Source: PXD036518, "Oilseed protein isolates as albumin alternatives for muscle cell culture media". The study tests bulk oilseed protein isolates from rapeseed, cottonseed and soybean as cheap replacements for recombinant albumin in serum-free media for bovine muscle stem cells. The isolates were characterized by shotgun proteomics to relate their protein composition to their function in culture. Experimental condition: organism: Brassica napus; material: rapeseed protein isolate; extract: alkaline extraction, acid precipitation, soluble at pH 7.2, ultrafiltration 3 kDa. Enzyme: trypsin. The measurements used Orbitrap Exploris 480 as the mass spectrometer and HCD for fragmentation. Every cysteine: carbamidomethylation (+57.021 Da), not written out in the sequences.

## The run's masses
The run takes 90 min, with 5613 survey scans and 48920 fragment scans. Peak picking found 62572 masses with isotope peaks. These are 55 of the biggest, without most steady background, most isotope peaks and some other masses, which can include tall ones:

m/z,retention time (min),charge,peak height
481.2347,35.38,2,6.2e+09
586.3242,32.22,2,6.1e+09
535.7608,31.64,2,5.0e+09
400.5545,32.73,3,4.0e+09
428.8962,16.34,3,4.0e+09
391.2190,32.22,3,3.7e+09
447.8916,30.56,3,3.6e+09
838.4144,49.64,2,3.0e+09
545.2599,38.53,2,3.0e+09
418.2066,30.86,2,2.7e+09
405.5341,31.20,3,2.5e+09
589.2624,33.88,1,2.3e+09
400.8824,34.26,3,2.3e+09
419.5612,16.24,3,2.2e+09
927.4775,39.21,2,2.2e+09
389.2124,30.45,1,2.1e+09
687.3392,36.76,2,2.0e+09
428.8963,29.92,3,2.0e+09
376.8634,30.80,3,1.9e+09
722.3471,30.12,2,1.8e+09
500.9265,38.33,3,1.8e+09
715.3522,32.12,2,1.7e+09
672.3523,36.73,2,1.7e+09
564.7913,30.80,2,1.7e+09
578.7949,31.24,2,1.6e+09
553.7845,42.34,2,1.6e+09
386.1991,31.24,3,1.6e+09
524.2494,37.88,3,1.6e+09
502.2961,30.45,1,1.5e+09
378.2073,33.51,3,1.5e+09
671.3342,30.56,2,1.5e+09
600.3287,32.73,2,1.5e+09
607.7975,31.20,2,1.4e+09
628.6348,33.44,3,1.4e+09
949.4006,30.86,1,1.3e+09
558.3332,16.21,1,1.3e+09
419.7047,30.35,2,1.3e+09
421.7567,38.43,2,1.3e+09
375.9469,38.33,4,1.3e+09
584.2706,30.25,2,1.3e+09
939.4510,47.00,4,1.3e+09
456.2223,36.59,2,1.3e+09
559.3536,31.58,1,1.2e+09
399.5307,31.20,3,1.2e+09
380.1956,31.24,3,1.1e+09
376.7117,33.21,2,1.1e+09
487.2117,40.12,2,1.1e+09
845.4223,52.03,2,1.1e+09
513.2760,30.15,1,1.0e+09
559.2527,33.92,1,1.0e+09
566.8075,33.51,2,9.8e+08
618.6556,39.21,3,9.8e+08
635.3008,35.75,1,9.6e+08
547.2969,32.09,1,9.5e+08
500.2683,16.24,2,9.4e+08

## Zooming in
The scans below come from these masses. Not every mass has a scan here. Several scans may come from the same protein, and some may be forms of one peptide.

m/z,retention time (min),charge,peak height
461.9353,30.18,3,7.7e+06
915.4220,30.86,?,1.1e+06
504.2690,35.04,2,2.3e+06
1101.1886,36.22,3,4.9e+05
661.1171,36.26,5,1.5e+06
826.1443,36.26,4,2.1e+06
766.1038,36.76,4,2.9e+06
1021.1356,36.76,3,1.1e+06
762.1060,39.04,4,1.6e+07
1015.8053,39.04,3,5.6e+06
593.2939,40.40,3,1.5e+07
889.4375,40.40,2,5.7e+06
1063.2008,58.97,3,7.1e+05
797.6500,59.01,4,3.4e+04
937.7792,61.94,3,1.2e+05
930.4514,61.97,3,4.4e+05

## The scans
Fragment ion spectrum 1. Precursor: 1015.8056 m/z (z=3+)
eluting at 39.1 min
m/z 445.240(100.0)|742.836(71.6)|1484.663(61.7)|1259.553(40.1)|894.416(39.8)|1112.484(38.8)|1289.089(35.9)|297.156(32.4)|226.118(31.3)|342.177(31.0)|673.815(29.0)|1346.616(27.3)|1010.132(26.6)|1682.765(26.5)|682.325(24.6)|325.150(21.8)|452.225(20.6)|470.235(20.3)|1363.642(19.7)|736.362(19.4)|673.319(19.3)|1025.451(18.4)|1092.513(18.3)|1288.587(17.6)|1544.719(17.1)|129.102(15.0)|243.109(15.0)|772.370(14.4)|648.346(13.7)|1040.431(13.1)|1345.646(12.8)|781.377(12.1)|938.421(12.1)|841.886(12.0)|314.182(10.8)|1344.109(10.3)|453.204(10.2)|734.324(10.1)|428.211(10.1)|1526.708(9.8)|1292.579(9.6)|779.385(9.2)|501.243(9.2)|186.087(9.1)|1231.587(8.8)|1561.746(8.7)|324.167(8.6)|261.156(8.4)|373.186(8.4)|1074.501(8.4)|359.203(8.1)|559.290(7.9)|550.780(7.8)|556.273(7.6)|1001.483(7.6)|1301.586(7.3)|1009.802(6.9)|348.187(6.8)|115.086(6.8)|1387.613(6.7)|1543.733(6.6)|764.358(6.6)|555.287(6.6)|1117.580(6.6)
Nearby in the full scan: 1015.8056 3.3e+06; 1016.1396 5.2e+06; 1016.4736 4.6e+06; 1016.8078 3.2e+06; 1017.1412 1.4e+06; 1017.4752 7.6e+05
Best hit: QGGVQPGKEHVMDPTPQFSSSDYQPSNK
Conf.: confident
From: hypothetical protein (DARMORV10_C01P34590.1, A0A816RKC7)
What each peak is: 129.102 y1-H2O, 186.087 b2, 226.118 QP internal, 243.109 b3, 261.156 y2, 314.182 a4, 324.167 b4-H2O, 325.150 b4-NH3, 342.177 b4, 348.187 y3, 373.186 PQF internal, 428.211 y4-NH3, 445.240 y4, 452.225 b5-H2O, 453.204 b5-NH3, 470.235 b5, 501.243 b10-NH3^2, 550.780 b11-NH3^2, 555.287 y5-H2O, 556.273 y5-NH3, 559.290 b11^2, 648.346 PGKEHV internal, 673.319 b13-H2O^2, 673.815 b13-NH3^2, 682.325 b13^2, 734.324 y13-NH3^2, 736.362 y6, 742.836 y13^2, 772.370 b15-H2O^2, 781.377 b15^2, 841.886 y15^2, 938.421 y8, 1001.483 b10-NH3, 1009.802 precursor-H2O^3, 1010.132 precursor-NH3^3, 1025.451 y9, 1112.484 y10, 1117.580 b11, 1231.587 b12-NH3, 1259.553 y11, 1288.587 y23^2, 1289.089 y23^2 M+1, 1292.579 b24-NH3^2, 1344.109 y24-NH3^2, 1346.616 b13-NH3, 1363.642 b13, 1387.613 y12, 1484.663 y13, 1543.733 b15-H2O, 1544.719 b15-NH3, 1561.746 b15, 1682.765 y15

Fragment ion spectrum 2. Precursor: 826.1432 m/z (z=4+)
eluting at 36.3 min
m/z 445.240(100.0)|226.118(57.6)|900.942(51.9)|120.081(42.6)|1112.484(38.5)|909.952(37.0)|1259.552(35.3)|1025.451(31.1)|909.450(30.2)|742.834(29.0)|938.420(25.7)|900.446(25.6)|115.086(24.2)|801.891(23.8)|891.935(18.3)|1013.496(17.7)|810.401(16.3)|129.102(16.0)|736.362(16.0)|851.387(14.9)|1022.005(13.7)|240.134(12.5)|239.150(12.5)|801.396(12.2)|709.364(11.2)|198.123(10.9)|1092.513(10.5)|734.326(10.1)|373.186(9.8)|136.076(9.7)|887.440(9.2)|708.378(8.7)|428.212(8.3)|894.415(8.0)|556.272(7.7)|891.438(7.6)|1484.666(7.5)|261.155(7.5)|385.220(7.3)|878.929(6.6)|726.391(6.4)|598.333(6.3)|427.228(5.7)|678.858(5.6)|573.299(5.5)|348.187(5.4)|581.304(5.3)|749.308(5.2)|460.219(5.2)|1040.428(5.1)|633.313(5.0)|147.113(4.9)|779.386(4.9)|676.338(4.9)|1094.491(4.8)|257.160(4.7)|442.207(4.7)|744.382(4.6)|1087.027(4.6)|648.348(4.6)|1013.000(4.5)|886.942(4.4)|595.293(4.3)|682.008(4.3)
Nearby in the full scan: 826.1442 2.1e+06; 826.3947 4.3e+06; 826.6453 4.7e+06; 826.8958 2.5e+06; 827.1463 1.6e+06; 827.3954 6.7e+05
Compared with scan 1, the neutral mass is about 256.15 Da heavier. The peaks in common include scan 1's y4, y6, y8, y9, y10, y11, y13 and y13^2. Shifted by that mass, divided by the ion's charge: that scan's b4 to 598.333 (b6 here), b5 to 726.391 (b7 here), b13^2 to 810.401 (b15^2 here), b15^2 to 909.450 (b17^2 here).
Best hit: QKQGGVQPGKEHVMDPTPQFSSSDYQPSNK
Conf.: confident
From: hypothetical protein (DARMORV10_C01P34590.1, A0A816RKC7)
What each peak is: 120.081 b2-H2O^2, 129.102 y1-H2O, 136.076 imm. Y, 147.113 y1, 198.123 QP-CO internal, 226.118 QP internal, 239.150 b2-H2O, 240.134 b2-NH3, 257.160 b2, 261.155 y2, 348.187 y3, 373.186 PQF internal, 385.220 b3, 427.228 y4-H2O, 428.212 y4-NH3, 445.240 y4, 460.219 PQFS internal, 556.272 y5-NH3, 573.299 y5, 581.304 b6-NH3, 598.333 b6, 648.348 PGKEHV internal, 678.858 b13-NH3^2, 708.378 b7-H2O, 709.364 b7-NH3, 726.391 b7, 734.326 y13-NH3^2, 736.362 y6, 742.834 y13^2, 801.396 b15-H2O^2, 801.891 b15-NH3^2, 810.401 b15^2, 851.387 y7, 900.446 b17-H2O^2, 900.942 b17-NH3^2, 909.450 b17^2, 909.952 b17^2 M+1, 938.420 y8, 1013.000 b19-H2O^2, 1013.496 b19-NH3^2, 1022.005 b19^2, 1025.451 y9, 1087.027 b20-NH3^2, 1112.484 y10, 1259.552 y11, 1484.666 y13

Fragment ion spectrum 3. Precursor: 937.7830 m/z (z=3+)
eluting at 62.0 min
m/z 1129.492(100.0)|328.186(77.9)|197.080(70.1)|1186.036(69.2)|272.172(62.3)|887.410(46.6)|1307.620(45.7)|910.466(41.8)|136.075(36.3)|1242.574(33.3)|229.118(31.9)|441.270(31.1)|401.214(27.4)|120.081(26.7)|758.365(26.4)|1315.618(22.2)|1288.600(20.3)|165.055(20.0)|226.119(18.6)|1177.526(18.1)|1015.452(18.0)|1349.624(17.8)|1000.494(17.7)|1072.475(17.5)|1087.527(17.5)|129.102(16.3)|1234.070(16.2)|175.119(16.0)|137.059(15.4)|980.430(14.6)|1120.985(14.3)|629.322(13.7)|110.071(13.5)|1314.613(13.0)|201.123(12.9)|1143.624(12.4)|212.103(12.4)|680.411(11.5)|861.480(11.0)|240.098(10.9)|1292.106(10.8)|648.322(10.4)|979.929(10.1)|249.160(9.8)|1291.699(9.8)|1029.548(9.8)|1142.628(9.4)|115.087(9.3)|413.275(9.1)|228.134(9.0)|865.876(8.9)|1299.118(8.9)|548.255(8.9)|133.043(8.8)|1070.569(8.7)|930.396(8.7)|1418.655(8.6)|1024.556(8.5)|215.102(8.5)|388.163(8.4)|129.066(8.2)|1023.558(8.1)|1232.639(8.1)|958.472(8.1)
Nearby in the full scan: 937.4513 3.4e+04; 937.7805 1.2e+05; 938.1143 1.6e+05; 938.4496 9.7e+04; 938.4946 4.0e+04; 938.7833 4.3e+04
Best hit: IDVLINNAVEQYESNSIEEIDEPR plus a sodium ion in place of a proton (+21.982 Da), site not determined
Conf.: probable
From: a variant or close relative of hypothetical protein (DARMORV10_C01P34590.1, A0A816RKC7)
What each peak is: 136.075 imm. Y, 175.119 y1, 201.123 a2, 215.102 DV internal, 228.134 IN internal, 229.118 b2, 272.172 y2, 328.186 b3, 401.214 y3, 413.275 a4, 441.270 b4, 629.322 y5, 758.365 y6, 887.410 y7, 930.396 y15^2, 979.929 y16^2, 980.430 y16^2 M+1, 1000.494 y8, 1015.452 y17^2, 1072.475 y18^2, 1087.527 y9, 1120.985 y19-NH3^2, 1129.492 y19^2, 1177.526 y20-NH3^2, 1186.036 y20^2, 1234.070 y21-NH3^2, 1242.574 y21^2, 1288.600 y11, 1292.106 y22^2, 1349.624 y23^2

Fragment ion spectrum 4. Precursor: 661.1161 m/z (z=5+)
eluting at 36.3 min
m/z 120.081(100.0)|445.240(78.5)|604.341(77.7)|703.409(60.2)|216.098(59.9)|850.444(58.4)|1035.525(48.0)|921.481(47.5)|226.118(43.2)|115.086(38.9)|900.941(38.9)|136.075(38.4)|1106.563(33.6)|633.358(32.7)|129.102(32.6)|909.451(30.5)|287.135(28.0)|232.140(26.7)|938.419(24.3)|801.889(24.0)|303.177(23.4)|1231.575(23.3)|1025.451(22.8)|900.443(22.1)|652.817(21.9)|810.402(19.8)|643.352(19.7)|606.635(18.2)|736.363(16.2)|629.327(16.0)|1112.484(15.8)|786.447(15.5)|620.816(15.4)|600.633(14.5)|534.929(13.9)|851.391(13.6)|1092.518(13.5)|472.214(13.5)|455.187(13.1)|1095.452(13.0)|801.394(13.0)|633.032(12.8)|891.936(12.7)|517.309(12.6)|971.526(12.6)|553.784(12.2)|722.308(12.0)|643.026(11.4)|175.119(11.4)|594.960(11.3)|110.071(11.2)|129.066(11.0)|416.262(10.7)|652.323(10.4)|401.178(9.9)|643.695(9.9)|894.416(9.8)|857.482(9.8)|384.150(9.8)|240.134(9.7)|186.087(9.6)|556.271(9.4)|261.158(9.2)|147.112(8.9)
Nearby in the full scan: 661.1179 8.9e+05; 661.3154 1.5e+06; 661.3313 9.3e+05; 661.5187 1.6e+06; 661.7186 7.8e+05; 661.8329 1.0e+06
The same neutral mass as scan 2, at another charge and at about the same time. The peaks in common include that scan's y1, y2, y4, y6, y7, y8, y9 and y10.
Best hit: QKQGGVQPGKEHVMDPTPQFSSSDYQPSNK
Conf.: probable
From: hypothetical protein (DARMORV10_C01P34590.1, A0A816RKC7)
What each peak is: 110.071 imm. H, 120.081 b2-H2O^2, 129.102 y1-H2O, 136.075 imm. Y, 147.112 y1, 240.134 b2-NH3, 261.158 y2, 445.240 y4, 556.271 y5-NH3, 606.635 b17^3, 736.363 y6, 801.394 b15-H2O^2, 801.889 b15-NH3^2, 810.402 b15^2, 851.391 y7, 900.443 b17-H2O^2, 900.941 b17-NH3^2, 909.451 b17^2, 938.419 y8, 1025.451 y9, 1095.452 y10-NH3, 1112.484 y10
Looks chimeric with: TNANAM(ox)VSTLAGR/2 at m/z 661.33, with 175.119 y1, 216.098 b2, 232.140 y2, 287.135 b3, 303.177 y3, 401.178 b4, 416.262 y4, 472.214 b5, 517.309 y5, 604.341 y6, 703.409 y7, 850.444 y8, 921.481 y9, 1035.525 y10, 1106.563 y11

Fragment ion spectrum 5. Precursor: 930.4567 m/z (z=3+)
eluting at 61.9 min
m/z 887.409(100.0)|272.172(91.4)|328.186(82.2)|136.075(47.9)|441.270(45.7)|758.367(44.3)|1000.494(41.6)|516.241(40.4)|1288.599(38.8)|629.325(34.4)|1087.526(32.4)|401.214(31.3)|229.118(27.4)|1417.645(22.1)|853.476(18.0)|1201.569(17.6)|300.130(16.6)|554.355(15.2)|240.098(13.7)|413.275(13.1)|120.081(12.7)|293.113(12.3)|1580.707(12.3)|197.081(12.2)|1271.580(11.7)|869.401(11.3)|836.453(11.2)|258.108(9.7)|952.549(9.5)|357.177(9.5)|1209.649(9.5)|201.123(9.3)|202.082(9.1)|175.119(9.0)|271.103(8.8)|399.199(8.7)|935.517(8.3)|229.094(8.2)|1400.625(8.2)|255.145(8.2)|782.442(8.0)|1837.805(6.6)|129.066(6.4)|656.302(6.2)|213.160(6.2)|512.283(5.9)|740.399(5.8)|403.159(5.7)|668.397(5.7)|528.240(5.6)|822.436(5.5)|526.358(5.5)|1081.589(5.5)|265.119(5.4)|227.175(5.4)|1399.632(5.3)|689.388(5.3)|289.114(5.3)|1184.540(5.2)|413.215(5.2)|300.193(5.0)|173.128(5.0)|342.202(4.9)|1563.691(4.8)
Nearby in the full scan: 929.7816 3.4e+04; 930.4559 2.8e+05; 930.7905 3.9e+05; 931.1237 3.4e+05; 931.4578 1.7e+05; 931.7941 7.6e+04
Compared with scan 3, this peptide measures about 21.98 Da lighter. Recurring here: scan 3's y2, y3, y5, y6, y7, y8, y9 and y11.
Best hit: IDVLINNAVEQYESNSIEEIDEPR
Conf.: confident
From: a variant or close relative of hypothetical protein (DARMORV10_C01P34590.1, A0A816RKC7)
What each peak is: 136.075 imm. Y, 175.119 y1, 201.123 a2, 202.082 SN internal, 213.160 VL internal, 227.175 LI internal, 229.094 NN internal, 229.118 b2, 240.098 EQ-H2O internal, 255.145 y2-NH3, 258.108 EQ internal, 265.119 YE-CO internal, 271.103 SNS-H2O internal, 272.172 y2, 289.114 SNS internal, 293.113 YE internal, 300.130 NNA internal, 300.193 a3, 328.186 b3, 357.177 VEQ internal, 399.199 NNAV internal, 401.214 y3, 413.215 INNA internal, 413.275 a4, 441.270 b4, 516.241 y4, 526.358 a5, 554.355 b5, 629.325 y5, 668.397 b6, 758.367 y6, 782.442 b7, 836.453 b8-NH3, 853.476 b8, 869.401 y7-H2O, 887.409 y7, 935.517 b9-NH3, 952.549 b9, 1000.494 y8, 1081.589 b10, 1087.526 y9, 1184.540 y10-NH3, 1201.569 y10, 1209.649 b11, 1271.580 y11-NH3, 1288.599 y11, 1399.632 y12-H2O, 1400.625 y12-NH3, 1417.645 y12, 1563.691 y13-NH3, 1580.707 y13, 1837.805 y15

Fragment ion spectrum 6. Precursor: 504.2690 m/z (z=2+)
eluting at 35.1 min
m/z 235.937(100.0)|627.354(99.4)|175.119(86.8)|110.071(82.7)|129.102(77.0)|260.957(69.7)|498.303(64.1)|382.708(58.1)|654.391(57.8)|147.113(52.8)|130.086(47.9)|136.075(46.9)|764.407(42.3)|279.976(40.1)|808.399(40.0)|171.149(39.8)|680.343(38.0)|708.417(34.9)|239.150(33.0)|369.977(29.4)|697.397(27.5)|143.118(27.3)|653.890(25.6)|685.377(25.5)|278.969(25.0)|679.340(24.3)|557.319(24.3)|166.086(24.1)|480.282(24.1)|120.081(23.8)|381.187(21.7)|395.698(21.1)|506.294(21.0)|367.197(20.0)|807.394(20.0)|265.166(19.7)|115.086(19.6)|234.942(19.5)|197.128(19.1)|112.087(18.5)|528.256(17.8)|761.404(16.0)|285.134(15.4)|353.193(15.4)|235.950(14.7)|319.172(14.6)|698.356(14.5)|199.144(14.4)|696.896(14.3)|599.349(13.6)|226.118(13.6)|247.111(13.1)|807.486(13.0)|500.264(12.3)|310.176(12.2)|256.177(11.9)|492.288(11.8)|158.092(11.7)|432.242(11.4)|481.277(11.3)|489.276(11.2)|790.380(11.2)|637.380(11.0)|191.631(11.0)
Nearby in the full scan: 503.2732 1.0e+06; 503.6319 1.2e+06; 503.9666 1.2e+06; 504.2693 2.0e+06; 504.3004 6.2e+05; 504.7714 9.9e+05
Best hit: GSVHFIGYK
Conf.: confident
From: RRM domain-containing protein (HID58_004748, A0ABQ8E6N9)
What each peak is: 110.071 imm. H, 120.081 imm. F, 129.102 y1-H2O, 130.086 y1-NH3, 136.075 imm. Y, 147.113 y1, 226.118 b3-H2O, 310.176 y2, 353.193 a4, 367.197 y3, 381.187 b4, 382.708 y6^2, 432.242 y7^2, 480.282 y4, 500.264 a5, 528.256 b5, 627.354 y5, 698.356 b7, 764.407 y6

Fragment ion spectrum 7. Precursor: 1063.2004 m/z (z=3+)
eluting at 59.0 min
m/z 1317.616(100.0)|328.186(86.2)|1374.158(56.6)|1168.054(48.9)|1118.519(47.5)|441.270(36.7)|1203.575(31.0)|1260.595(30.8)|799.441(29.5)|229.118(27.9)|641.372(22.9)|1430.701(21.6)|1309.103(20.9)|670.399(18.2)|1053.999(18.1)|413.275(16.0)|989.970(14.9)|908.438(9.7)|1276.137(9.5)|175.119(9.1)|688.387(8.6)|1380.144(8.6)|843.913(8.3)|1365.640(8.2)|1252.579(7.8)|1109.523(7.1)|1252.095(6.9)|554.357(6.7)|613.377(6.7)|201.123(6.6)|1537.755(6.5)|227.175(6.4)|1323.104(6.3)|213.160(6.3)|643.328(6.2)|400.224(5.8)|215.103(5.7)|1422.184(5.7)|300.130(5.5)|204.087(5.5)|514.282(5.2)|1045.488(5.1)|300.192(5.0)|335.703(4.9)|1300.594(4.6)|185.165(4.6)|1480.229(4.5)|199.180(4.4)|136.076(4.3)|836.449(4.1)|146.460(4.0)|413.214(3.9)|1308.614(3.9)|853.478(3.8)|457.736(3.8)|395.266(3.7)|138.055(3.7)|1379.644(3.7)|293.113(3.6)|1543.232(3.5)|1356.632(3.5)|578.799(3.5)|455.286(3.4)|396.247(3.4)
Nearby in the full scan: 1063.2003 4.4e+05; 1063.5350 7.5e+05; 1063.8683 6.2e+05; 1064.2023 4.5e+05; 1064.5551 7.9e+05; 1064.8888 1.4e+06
Against scan 5, this peptide measures about 398.23 Da heavier. Recurring here: scan 5's b2, b3, b4, b5, b8 and y1. Moved by the same mass: that scan's y2 to 670.399 (y5 here), y3 to 799.441 (y6 here).
Best hit: IDVLINNAVEQYESNSIEEIDEPRLER
Conf.: confident
From: a variant or close relative of hypothetical protein (DARMORV10_C01P34590.1, A0A816RKC7)
What each peak is: 136.076 imm. Y, 175.119 y1, 185.165 VL-CO internal, 199.180 LI-CO internal, 201.123 a2, 213.160 VL internal, 215.103 DV internal, 227.175 LI internal, 229.118 b2, 293.113 YE internal, 300.130 NNA internal, 300.192 a3, 328.186 b3, 335.703 y5^2, 400.224 y6^2, 413.214 INNA internal, 413.275 a4, 441.270 b4, 457.736 y7^2, 514.282 y8^2, 554.357 b5, 578.799 y9^2, 643.328 y10^2, 670.399 y5, 799.441 y6, 836.449 b8-NH3, 843.913 y14^2, 853.478 b8, 908.438 y15^2, 989.970 y16^2, 1045.488 y17-NH3^2, 1053.999 y17^2, 1109.523 y18-H2O^2, 1118.519 y18^2, 1168.054 y19^2, 1203.575 y20^2, 1260.595 y21^2, 1308.614 y22-H2O^2, 1309.103 y22-NH3^2, 1317.616 y22^2, 1365.640 y23-NH3^2, 1374.158 y23^2, 1422.184 y24-NH3^2, 1430.701 y24^2, 1480.229 y25^2, 1537.755 y26^2

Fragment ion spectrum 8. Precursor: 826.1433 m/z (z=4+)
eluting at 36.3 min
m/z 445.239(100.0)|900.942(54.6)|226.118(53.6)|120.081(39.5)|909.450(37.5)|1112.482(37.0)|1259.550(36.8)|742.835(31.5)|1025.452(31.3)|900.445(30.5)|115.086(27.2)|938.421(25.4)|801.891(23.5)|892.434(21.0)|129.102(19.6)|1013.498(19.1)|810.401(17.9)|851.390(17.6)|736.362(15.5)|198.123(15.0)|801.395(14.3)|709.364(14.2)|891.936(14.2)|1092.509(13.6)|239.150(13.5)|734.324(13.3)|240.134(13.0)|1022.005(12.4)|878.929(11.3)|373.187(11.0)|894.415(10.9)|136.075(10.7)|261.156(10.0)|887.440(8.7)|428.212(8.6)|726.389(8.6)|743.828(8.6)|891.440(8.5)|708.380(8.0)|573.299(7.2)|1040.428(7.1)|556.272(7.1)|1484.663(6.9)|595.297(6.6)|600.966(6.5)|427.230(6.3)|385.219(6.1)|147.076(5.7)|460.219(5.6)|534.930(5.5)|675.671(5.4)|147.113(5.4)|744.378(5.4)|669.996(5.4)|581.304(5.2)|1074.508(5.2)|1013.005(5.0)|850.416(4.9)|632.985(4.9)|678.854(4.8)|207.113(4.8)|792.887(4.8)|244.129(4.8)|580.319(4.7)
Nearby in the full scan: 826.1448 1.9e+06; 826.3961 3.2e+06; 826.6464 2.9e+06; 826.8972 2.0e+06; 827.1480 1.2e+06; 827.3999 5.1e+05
The same neutral mass as scan 4, in a different charge state and at about the same time. Shared peaks include scan 4's y1, y2, y4, y6, y7, y8, y9 and y10.
Best hit: QKQGGVQPGKEHVMDPTPQFSSSDYQPSNK
Conf.: probable
From: hypothetical protein (DARMORV10_C01P34590.1, A0A816RKC7)
What each peak is: 120.081 b2-H2O^2, 129.102 y1-H2O, 136.075 imm. Y, 147.113 y1, 198.123 QP-CO internal, 226.118 QP internal, 239.150 b2-H2O, 240.134 b2-NH3, 244.129 y2-NH3, 261.156 y2, 373.187 PQF internal, 385.219 b3, 427.230 y4-H2O, 428.212 y4-NH3, 445.239 y4, 460.219 PQFS internal, 556.272 y5-NH3, 573.299 y5, 580.319 b6-H2O, 581.304 b6-NH3, 678.854 b13-NH3^2, 708.380 b7-H2O, 709.364 b7-NH3, 726.389 b7, 734.324 y13-NH3^2, 736.362 y6, 742.835 y13^2, 744.378 b14-NH3^2, 801.395 b15-H2O^2, 801.891 b15-NH3^2, 810.401 b15^2, 850.416 b16-NH3^2, 851.390 y7, 900.445 b17-H2O^2, 900.942 b17-NH3^2, 909.450 b17^2, 938.421 y8, 1013.005 b19-H2O^2, 1013.498 b19-NH3^2, 1022.005 b19^2, 1025.452 y9, 1112.482 y10, 1259.550 y11, 1484.663 y13

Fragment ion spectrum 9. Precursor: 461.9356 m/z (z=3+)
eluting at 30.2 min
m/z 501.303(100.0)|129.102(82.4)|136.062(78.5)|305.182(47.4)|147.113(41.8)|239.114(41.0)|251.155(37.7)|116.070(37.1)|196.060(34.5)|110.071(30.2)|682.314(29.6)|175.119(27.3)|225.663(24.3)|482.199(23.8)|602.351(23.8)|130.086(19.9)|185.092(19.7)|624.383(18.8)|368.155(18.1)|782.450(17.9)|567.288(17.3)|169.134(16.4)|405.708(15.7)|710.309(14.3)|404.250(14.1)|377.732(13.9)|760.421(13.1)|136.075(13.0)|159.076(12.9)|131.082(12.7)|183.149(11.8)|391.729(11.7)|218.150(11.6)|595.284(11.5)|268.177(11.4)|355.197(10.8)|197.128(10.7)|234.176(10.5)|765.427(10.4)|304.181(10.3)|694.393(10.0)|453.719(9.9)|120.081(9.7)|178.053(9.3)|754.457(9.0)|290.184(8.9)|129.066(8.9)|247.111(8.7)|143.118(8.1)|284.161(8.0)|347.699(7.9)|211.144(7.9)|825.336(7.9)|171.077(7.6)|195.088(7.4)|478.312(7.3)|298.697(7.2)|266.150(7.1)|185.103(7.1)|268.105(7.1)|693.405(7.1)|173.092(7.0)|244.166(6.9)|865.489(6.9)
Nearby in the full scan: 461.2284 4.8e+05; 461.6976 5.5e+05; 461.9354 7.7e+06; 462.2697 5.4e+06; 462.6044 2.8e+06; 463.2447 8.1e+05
Best hit: KRPIESATPVSAK
Conf.: confident
From: RRM domain-containing protein (HID58_004748, A0ABQ8E6N9)
What each peak is: 129.102 y1-H2O, 130.086 y1-NH3, 147.113 y1, 218.150 y2, 251.155 y5^2, 266.150 PVS-H2O internal, 268.177 b2-NH3, 284.161 PVS internal, 304.181 b5-NH3^2, 305.182 y3, 347.699 b6-NH3^2, 355.197 PVSA internal, 391.729 b7^2, 404.250 y4, 478.312 b4-NH3, 501.303 y5, 602.351 y6, 624.383 b5, 693.405 b6-H2O, 694.393 b6-NH3, 754.457 a7, 760.421 y8, 765.427 b7-NH3, 782.450 b7, 865.489 b8-H2O

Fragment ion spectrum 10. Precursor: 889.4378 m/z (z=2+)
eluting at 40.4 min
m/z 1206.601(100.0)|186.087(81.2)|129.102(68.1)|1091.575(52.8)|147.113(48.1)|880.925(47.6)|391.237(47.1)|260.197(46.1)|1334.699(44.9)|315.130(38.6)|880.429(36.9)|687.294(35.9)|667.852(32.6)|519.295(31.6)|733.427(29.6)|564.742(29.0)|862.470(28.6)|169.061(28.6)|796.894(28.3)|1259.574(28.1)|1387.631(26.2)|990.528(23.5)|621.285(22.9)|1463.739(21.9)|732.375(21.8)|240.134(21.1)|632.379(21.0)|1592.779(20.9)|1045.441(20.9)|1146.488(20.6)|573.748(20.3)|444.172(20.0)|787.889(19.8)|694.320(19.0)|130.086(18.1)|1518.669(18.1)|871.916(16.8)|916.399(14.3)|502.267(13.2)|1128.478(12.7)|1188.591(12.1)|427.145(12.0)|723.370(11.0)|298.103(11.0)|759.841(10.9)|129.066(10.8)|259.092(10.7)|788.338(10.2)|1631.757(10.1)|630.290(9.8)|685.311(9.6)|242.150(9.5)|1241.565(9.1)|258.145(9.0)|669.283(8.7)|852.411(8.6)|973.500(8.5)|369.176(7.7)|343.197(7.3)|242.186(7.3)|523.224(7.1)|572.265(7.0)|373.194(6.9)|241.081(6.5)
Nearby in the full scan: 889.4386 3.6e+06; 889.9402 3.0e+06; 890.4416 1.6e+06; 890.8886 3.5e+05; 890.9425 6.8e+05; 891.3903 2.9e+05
Best hit: GQEEKDTQETLQMLK
Conf.: confident
From: a variant or close relative of hypothetical protein (DARMORV10_C01P34590.1, A0A816RKC7)
What each peak is: 129.102 y1-H2O, 130.086 y1-NH3, 147.113 y1, 169.061 b2-NH3, 186.087 b2, 240.134 EK-H2O internal, 241.081 EE-H2O internal, 242.150 LQ internal, 242.186 y2-H2O, 258.145 EK internal, 259.092 EE internal, 260.197 y2, 298.103 b3-NH3, 315.130 b3, 343.197 TLQ internal, 391.237 y3, 427.145 b4-NH3, 444.172 b4, 502.267 y4-NH3, 519.295 y4, 523.224 b9^2, 564.742 b10-H2O^2, 572.265 b5, 573.748 b10^2, 621.285 b11-H2O^2, 630.290 b11^2, 632.379 y5, 667.852 y11^2, 669.283 b6-H2O, 685.311 b12-H2O^2, 687.294 b6, 694.320 b12^2, 723.370 y12-H2O^2, 732.375 y12^2, 733.427 y6, 759.841 b13^2, 787.889 y13-H2O^2, 788.338 b7, 796.894 y13^2, 852.411 y14-NH3^2, 862.470 y7, 880.429 precursor-H2O^2, 880.925 precursor-NH3^2, 916.399 b8, 973.500 y8-NH3, 990.528 y8, 1045.441 b9, 1091.575 y9, 1128.478 b10-H2O, 1146.488 b10, 1188.591 y10-H2O, 1206.601 y10, 1241.565 b11-H2O, 1259.574 b11, 1334.699 y11, 1387.631 b12, 1463.739 y12, 1518.669 b13, 1592.779 y13, 1631.757 b14

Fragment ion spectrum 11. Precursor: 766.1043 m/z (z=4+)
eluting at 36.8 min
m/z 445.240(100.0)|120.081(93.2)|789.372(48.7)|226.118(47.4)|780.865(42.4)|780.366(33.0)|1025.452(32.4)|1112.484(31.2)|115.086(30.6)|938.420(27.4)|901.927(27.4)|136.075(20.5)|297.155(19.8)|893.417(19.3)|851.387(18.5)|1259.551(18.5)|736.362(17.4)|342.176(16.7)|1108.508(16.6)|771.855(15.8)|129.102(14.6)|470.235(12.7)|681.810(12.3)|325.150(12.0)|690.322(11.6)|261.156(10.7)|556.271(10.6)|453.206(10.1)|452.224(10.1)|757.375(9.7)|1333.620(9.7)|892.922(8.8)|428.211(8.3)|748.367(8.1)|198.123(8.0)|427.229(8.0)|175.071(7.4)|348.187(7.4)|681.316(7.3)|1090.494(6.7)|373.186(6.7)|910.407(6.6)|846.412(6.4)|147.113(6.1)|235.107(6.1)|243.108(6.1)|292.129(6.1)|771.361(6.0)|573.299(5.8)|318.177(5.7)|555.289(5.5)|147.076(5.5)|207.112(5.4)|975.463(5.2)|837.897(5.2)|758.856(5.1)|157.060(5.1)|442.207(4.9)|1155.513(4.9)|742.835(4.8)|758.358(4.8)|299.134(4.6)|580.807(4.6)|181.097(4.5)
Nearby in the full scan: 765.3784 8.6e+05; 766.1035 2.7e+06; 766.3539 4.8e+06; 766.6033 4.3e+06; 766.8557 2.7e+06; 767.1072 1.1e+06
Compared with scan 1, this peptide measures about 15.99 Da heavier. Shared peaks include scan 1's y3, y4, y6, y8, y9, y10, y11 and y13^2. Moved by the same mass, divided by the ion's charge: scan 1's b13^2 to 690.322, b15^2 to 789.372.
Best hit: QGGVQPGKEHVM(ox)DPTPQFSSSDYQPSNK
Conf.: confident
From: hypothetical protein (DARMORV10_C01P34590.1, A0A816RKC7)
What each peak is: 120.081 imm. F, 129.102 y1-H2O, 136.075 imm. Y, 147.076 SS-CO internal, 147.113 y1, 157.060 SS-H2O internal, 175.071 SS internal, 198.123 QP-CO internal, 207.112 FS-CO internal, 226.118 QP internal, 235.107 FS internal, 243.108 b3, 261.156 y2, 292.129 YQ internal, 299.134 PSN internal, 325.150 b4-NH3, 342.176 b4, 348.187 y3, 373.186 PQF internal, 427.229 y4-H2O, 428.211 y4-NH3, 445.240 y4, 452.224 b5-H2O, 453.206 b5-NH3, 470.235 b5, 555.289 y5-H2O, 556.271 y5-NH3, 573.299 y5, 681.316 b13-H2O^2, 681.810 b13-NH3^2, 690.322 b13^2, 736.362 y6, 742.835 y13^2, 780.366 b15-H2O^2, 780.865 b15-NH3^2, 789.372 b15^2, 837.897 b16^2, 851.387 y7, 892.922 b17-H2O^2, 893.417 b17-NH3^2, 901.927 b17^2, 938.420 y8, 975.463 b18^2, 1025.452 y9, 1112.484 y10, 1259.551 y11

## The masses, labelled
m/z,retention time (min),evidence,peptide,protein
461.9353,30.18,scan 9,KRPIESATPVSAK,RRM domain-containing protein (A0ABQ8E6N9)
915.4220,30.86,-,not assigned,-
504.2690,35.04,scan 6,GSVHFIGYK,RRM domain-containing protein (A0ABQ8E6N9)
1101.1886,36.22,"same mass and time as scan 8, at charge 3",QKQGGVQPGKEHVMDPTPQFSSSDYQPSNK,hypothetical protein (A0A816RKC7)
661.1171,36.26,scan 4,QKQGGVQPGKEHVMDPTPQFSSSDYQPSNK,hypothetical protein (A0A816RKC7)
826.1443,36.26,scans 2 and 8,QKQGGVQPGKEHVMDPTPQFSSSDYQPSNK,hypothetical protein (A0A816RKC7)
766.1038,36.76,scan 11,QGGVQPGKEHVM(ox)DPTPQFSSSDYQPSNK,hypothetical protein (A0A816RKC7)
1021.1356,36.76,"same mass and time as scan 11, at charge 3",QGGVQPGKEHVM(ox)DPTPQFSSSDYQPSNK,hypothetical protein (A0A816RKC7)
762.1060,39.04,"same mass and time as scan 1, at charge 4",QGGVQPGKEHVMDPTPQFSSSDYQPSNK,hypothetical protein (A0A816RKC7)
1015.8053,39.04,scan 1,QGGVQPGKEHVMDPTPQFSSSDYQPSNK,hypothetical protein (A0A816RKC7)
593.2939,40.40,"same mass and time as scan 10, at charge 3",GQEEKDTQETLQMLK,a variant or close relative of hypothetical protein (A0A816RKC7)
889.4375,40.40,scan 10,GQEEKDTQETLQMLK,a variant or close relative of hypothetical protein (A0A816RKC7)
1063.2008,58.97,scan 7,IDVLINNAVEQYESNSIEEIDEPRLER,a variant or close relative of hypothetical protein (A0A816RKC7)
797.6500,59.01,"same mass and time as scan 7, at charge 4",IDVLINNAVEQYESNSIEEIDEPRLER,a variant or close relative of hypothetical protein (A0A816RKC7)
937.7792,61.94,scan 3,IDVLINNAVEQYESNSIEEIDEPR with a sodium ion in place of a proton (+21.982 Da); the site is not settled,a variant or close relative of hypothetical protein (A0A816RKC7)
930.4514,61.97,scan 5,IDVLINNAVEQYESNSIEEIDEPR,a variant or close relative of hypothetical protein (A0A816RKC7)

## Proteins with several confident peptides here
- Scans 1, 2, 3, 4, 5, 7, 8, 10 and 11: 5 peptides of hypothetical protein (DARMORV10_C01P34590.1, A0A816RKC7) or of its close relatives.
- Scans 6 and 9: 2 peptides of RRM domain-containing protein (HID58_004748, A0ABQ8E6N9). These scans cover residues 804-812 and 933-945 of its 1026 residues.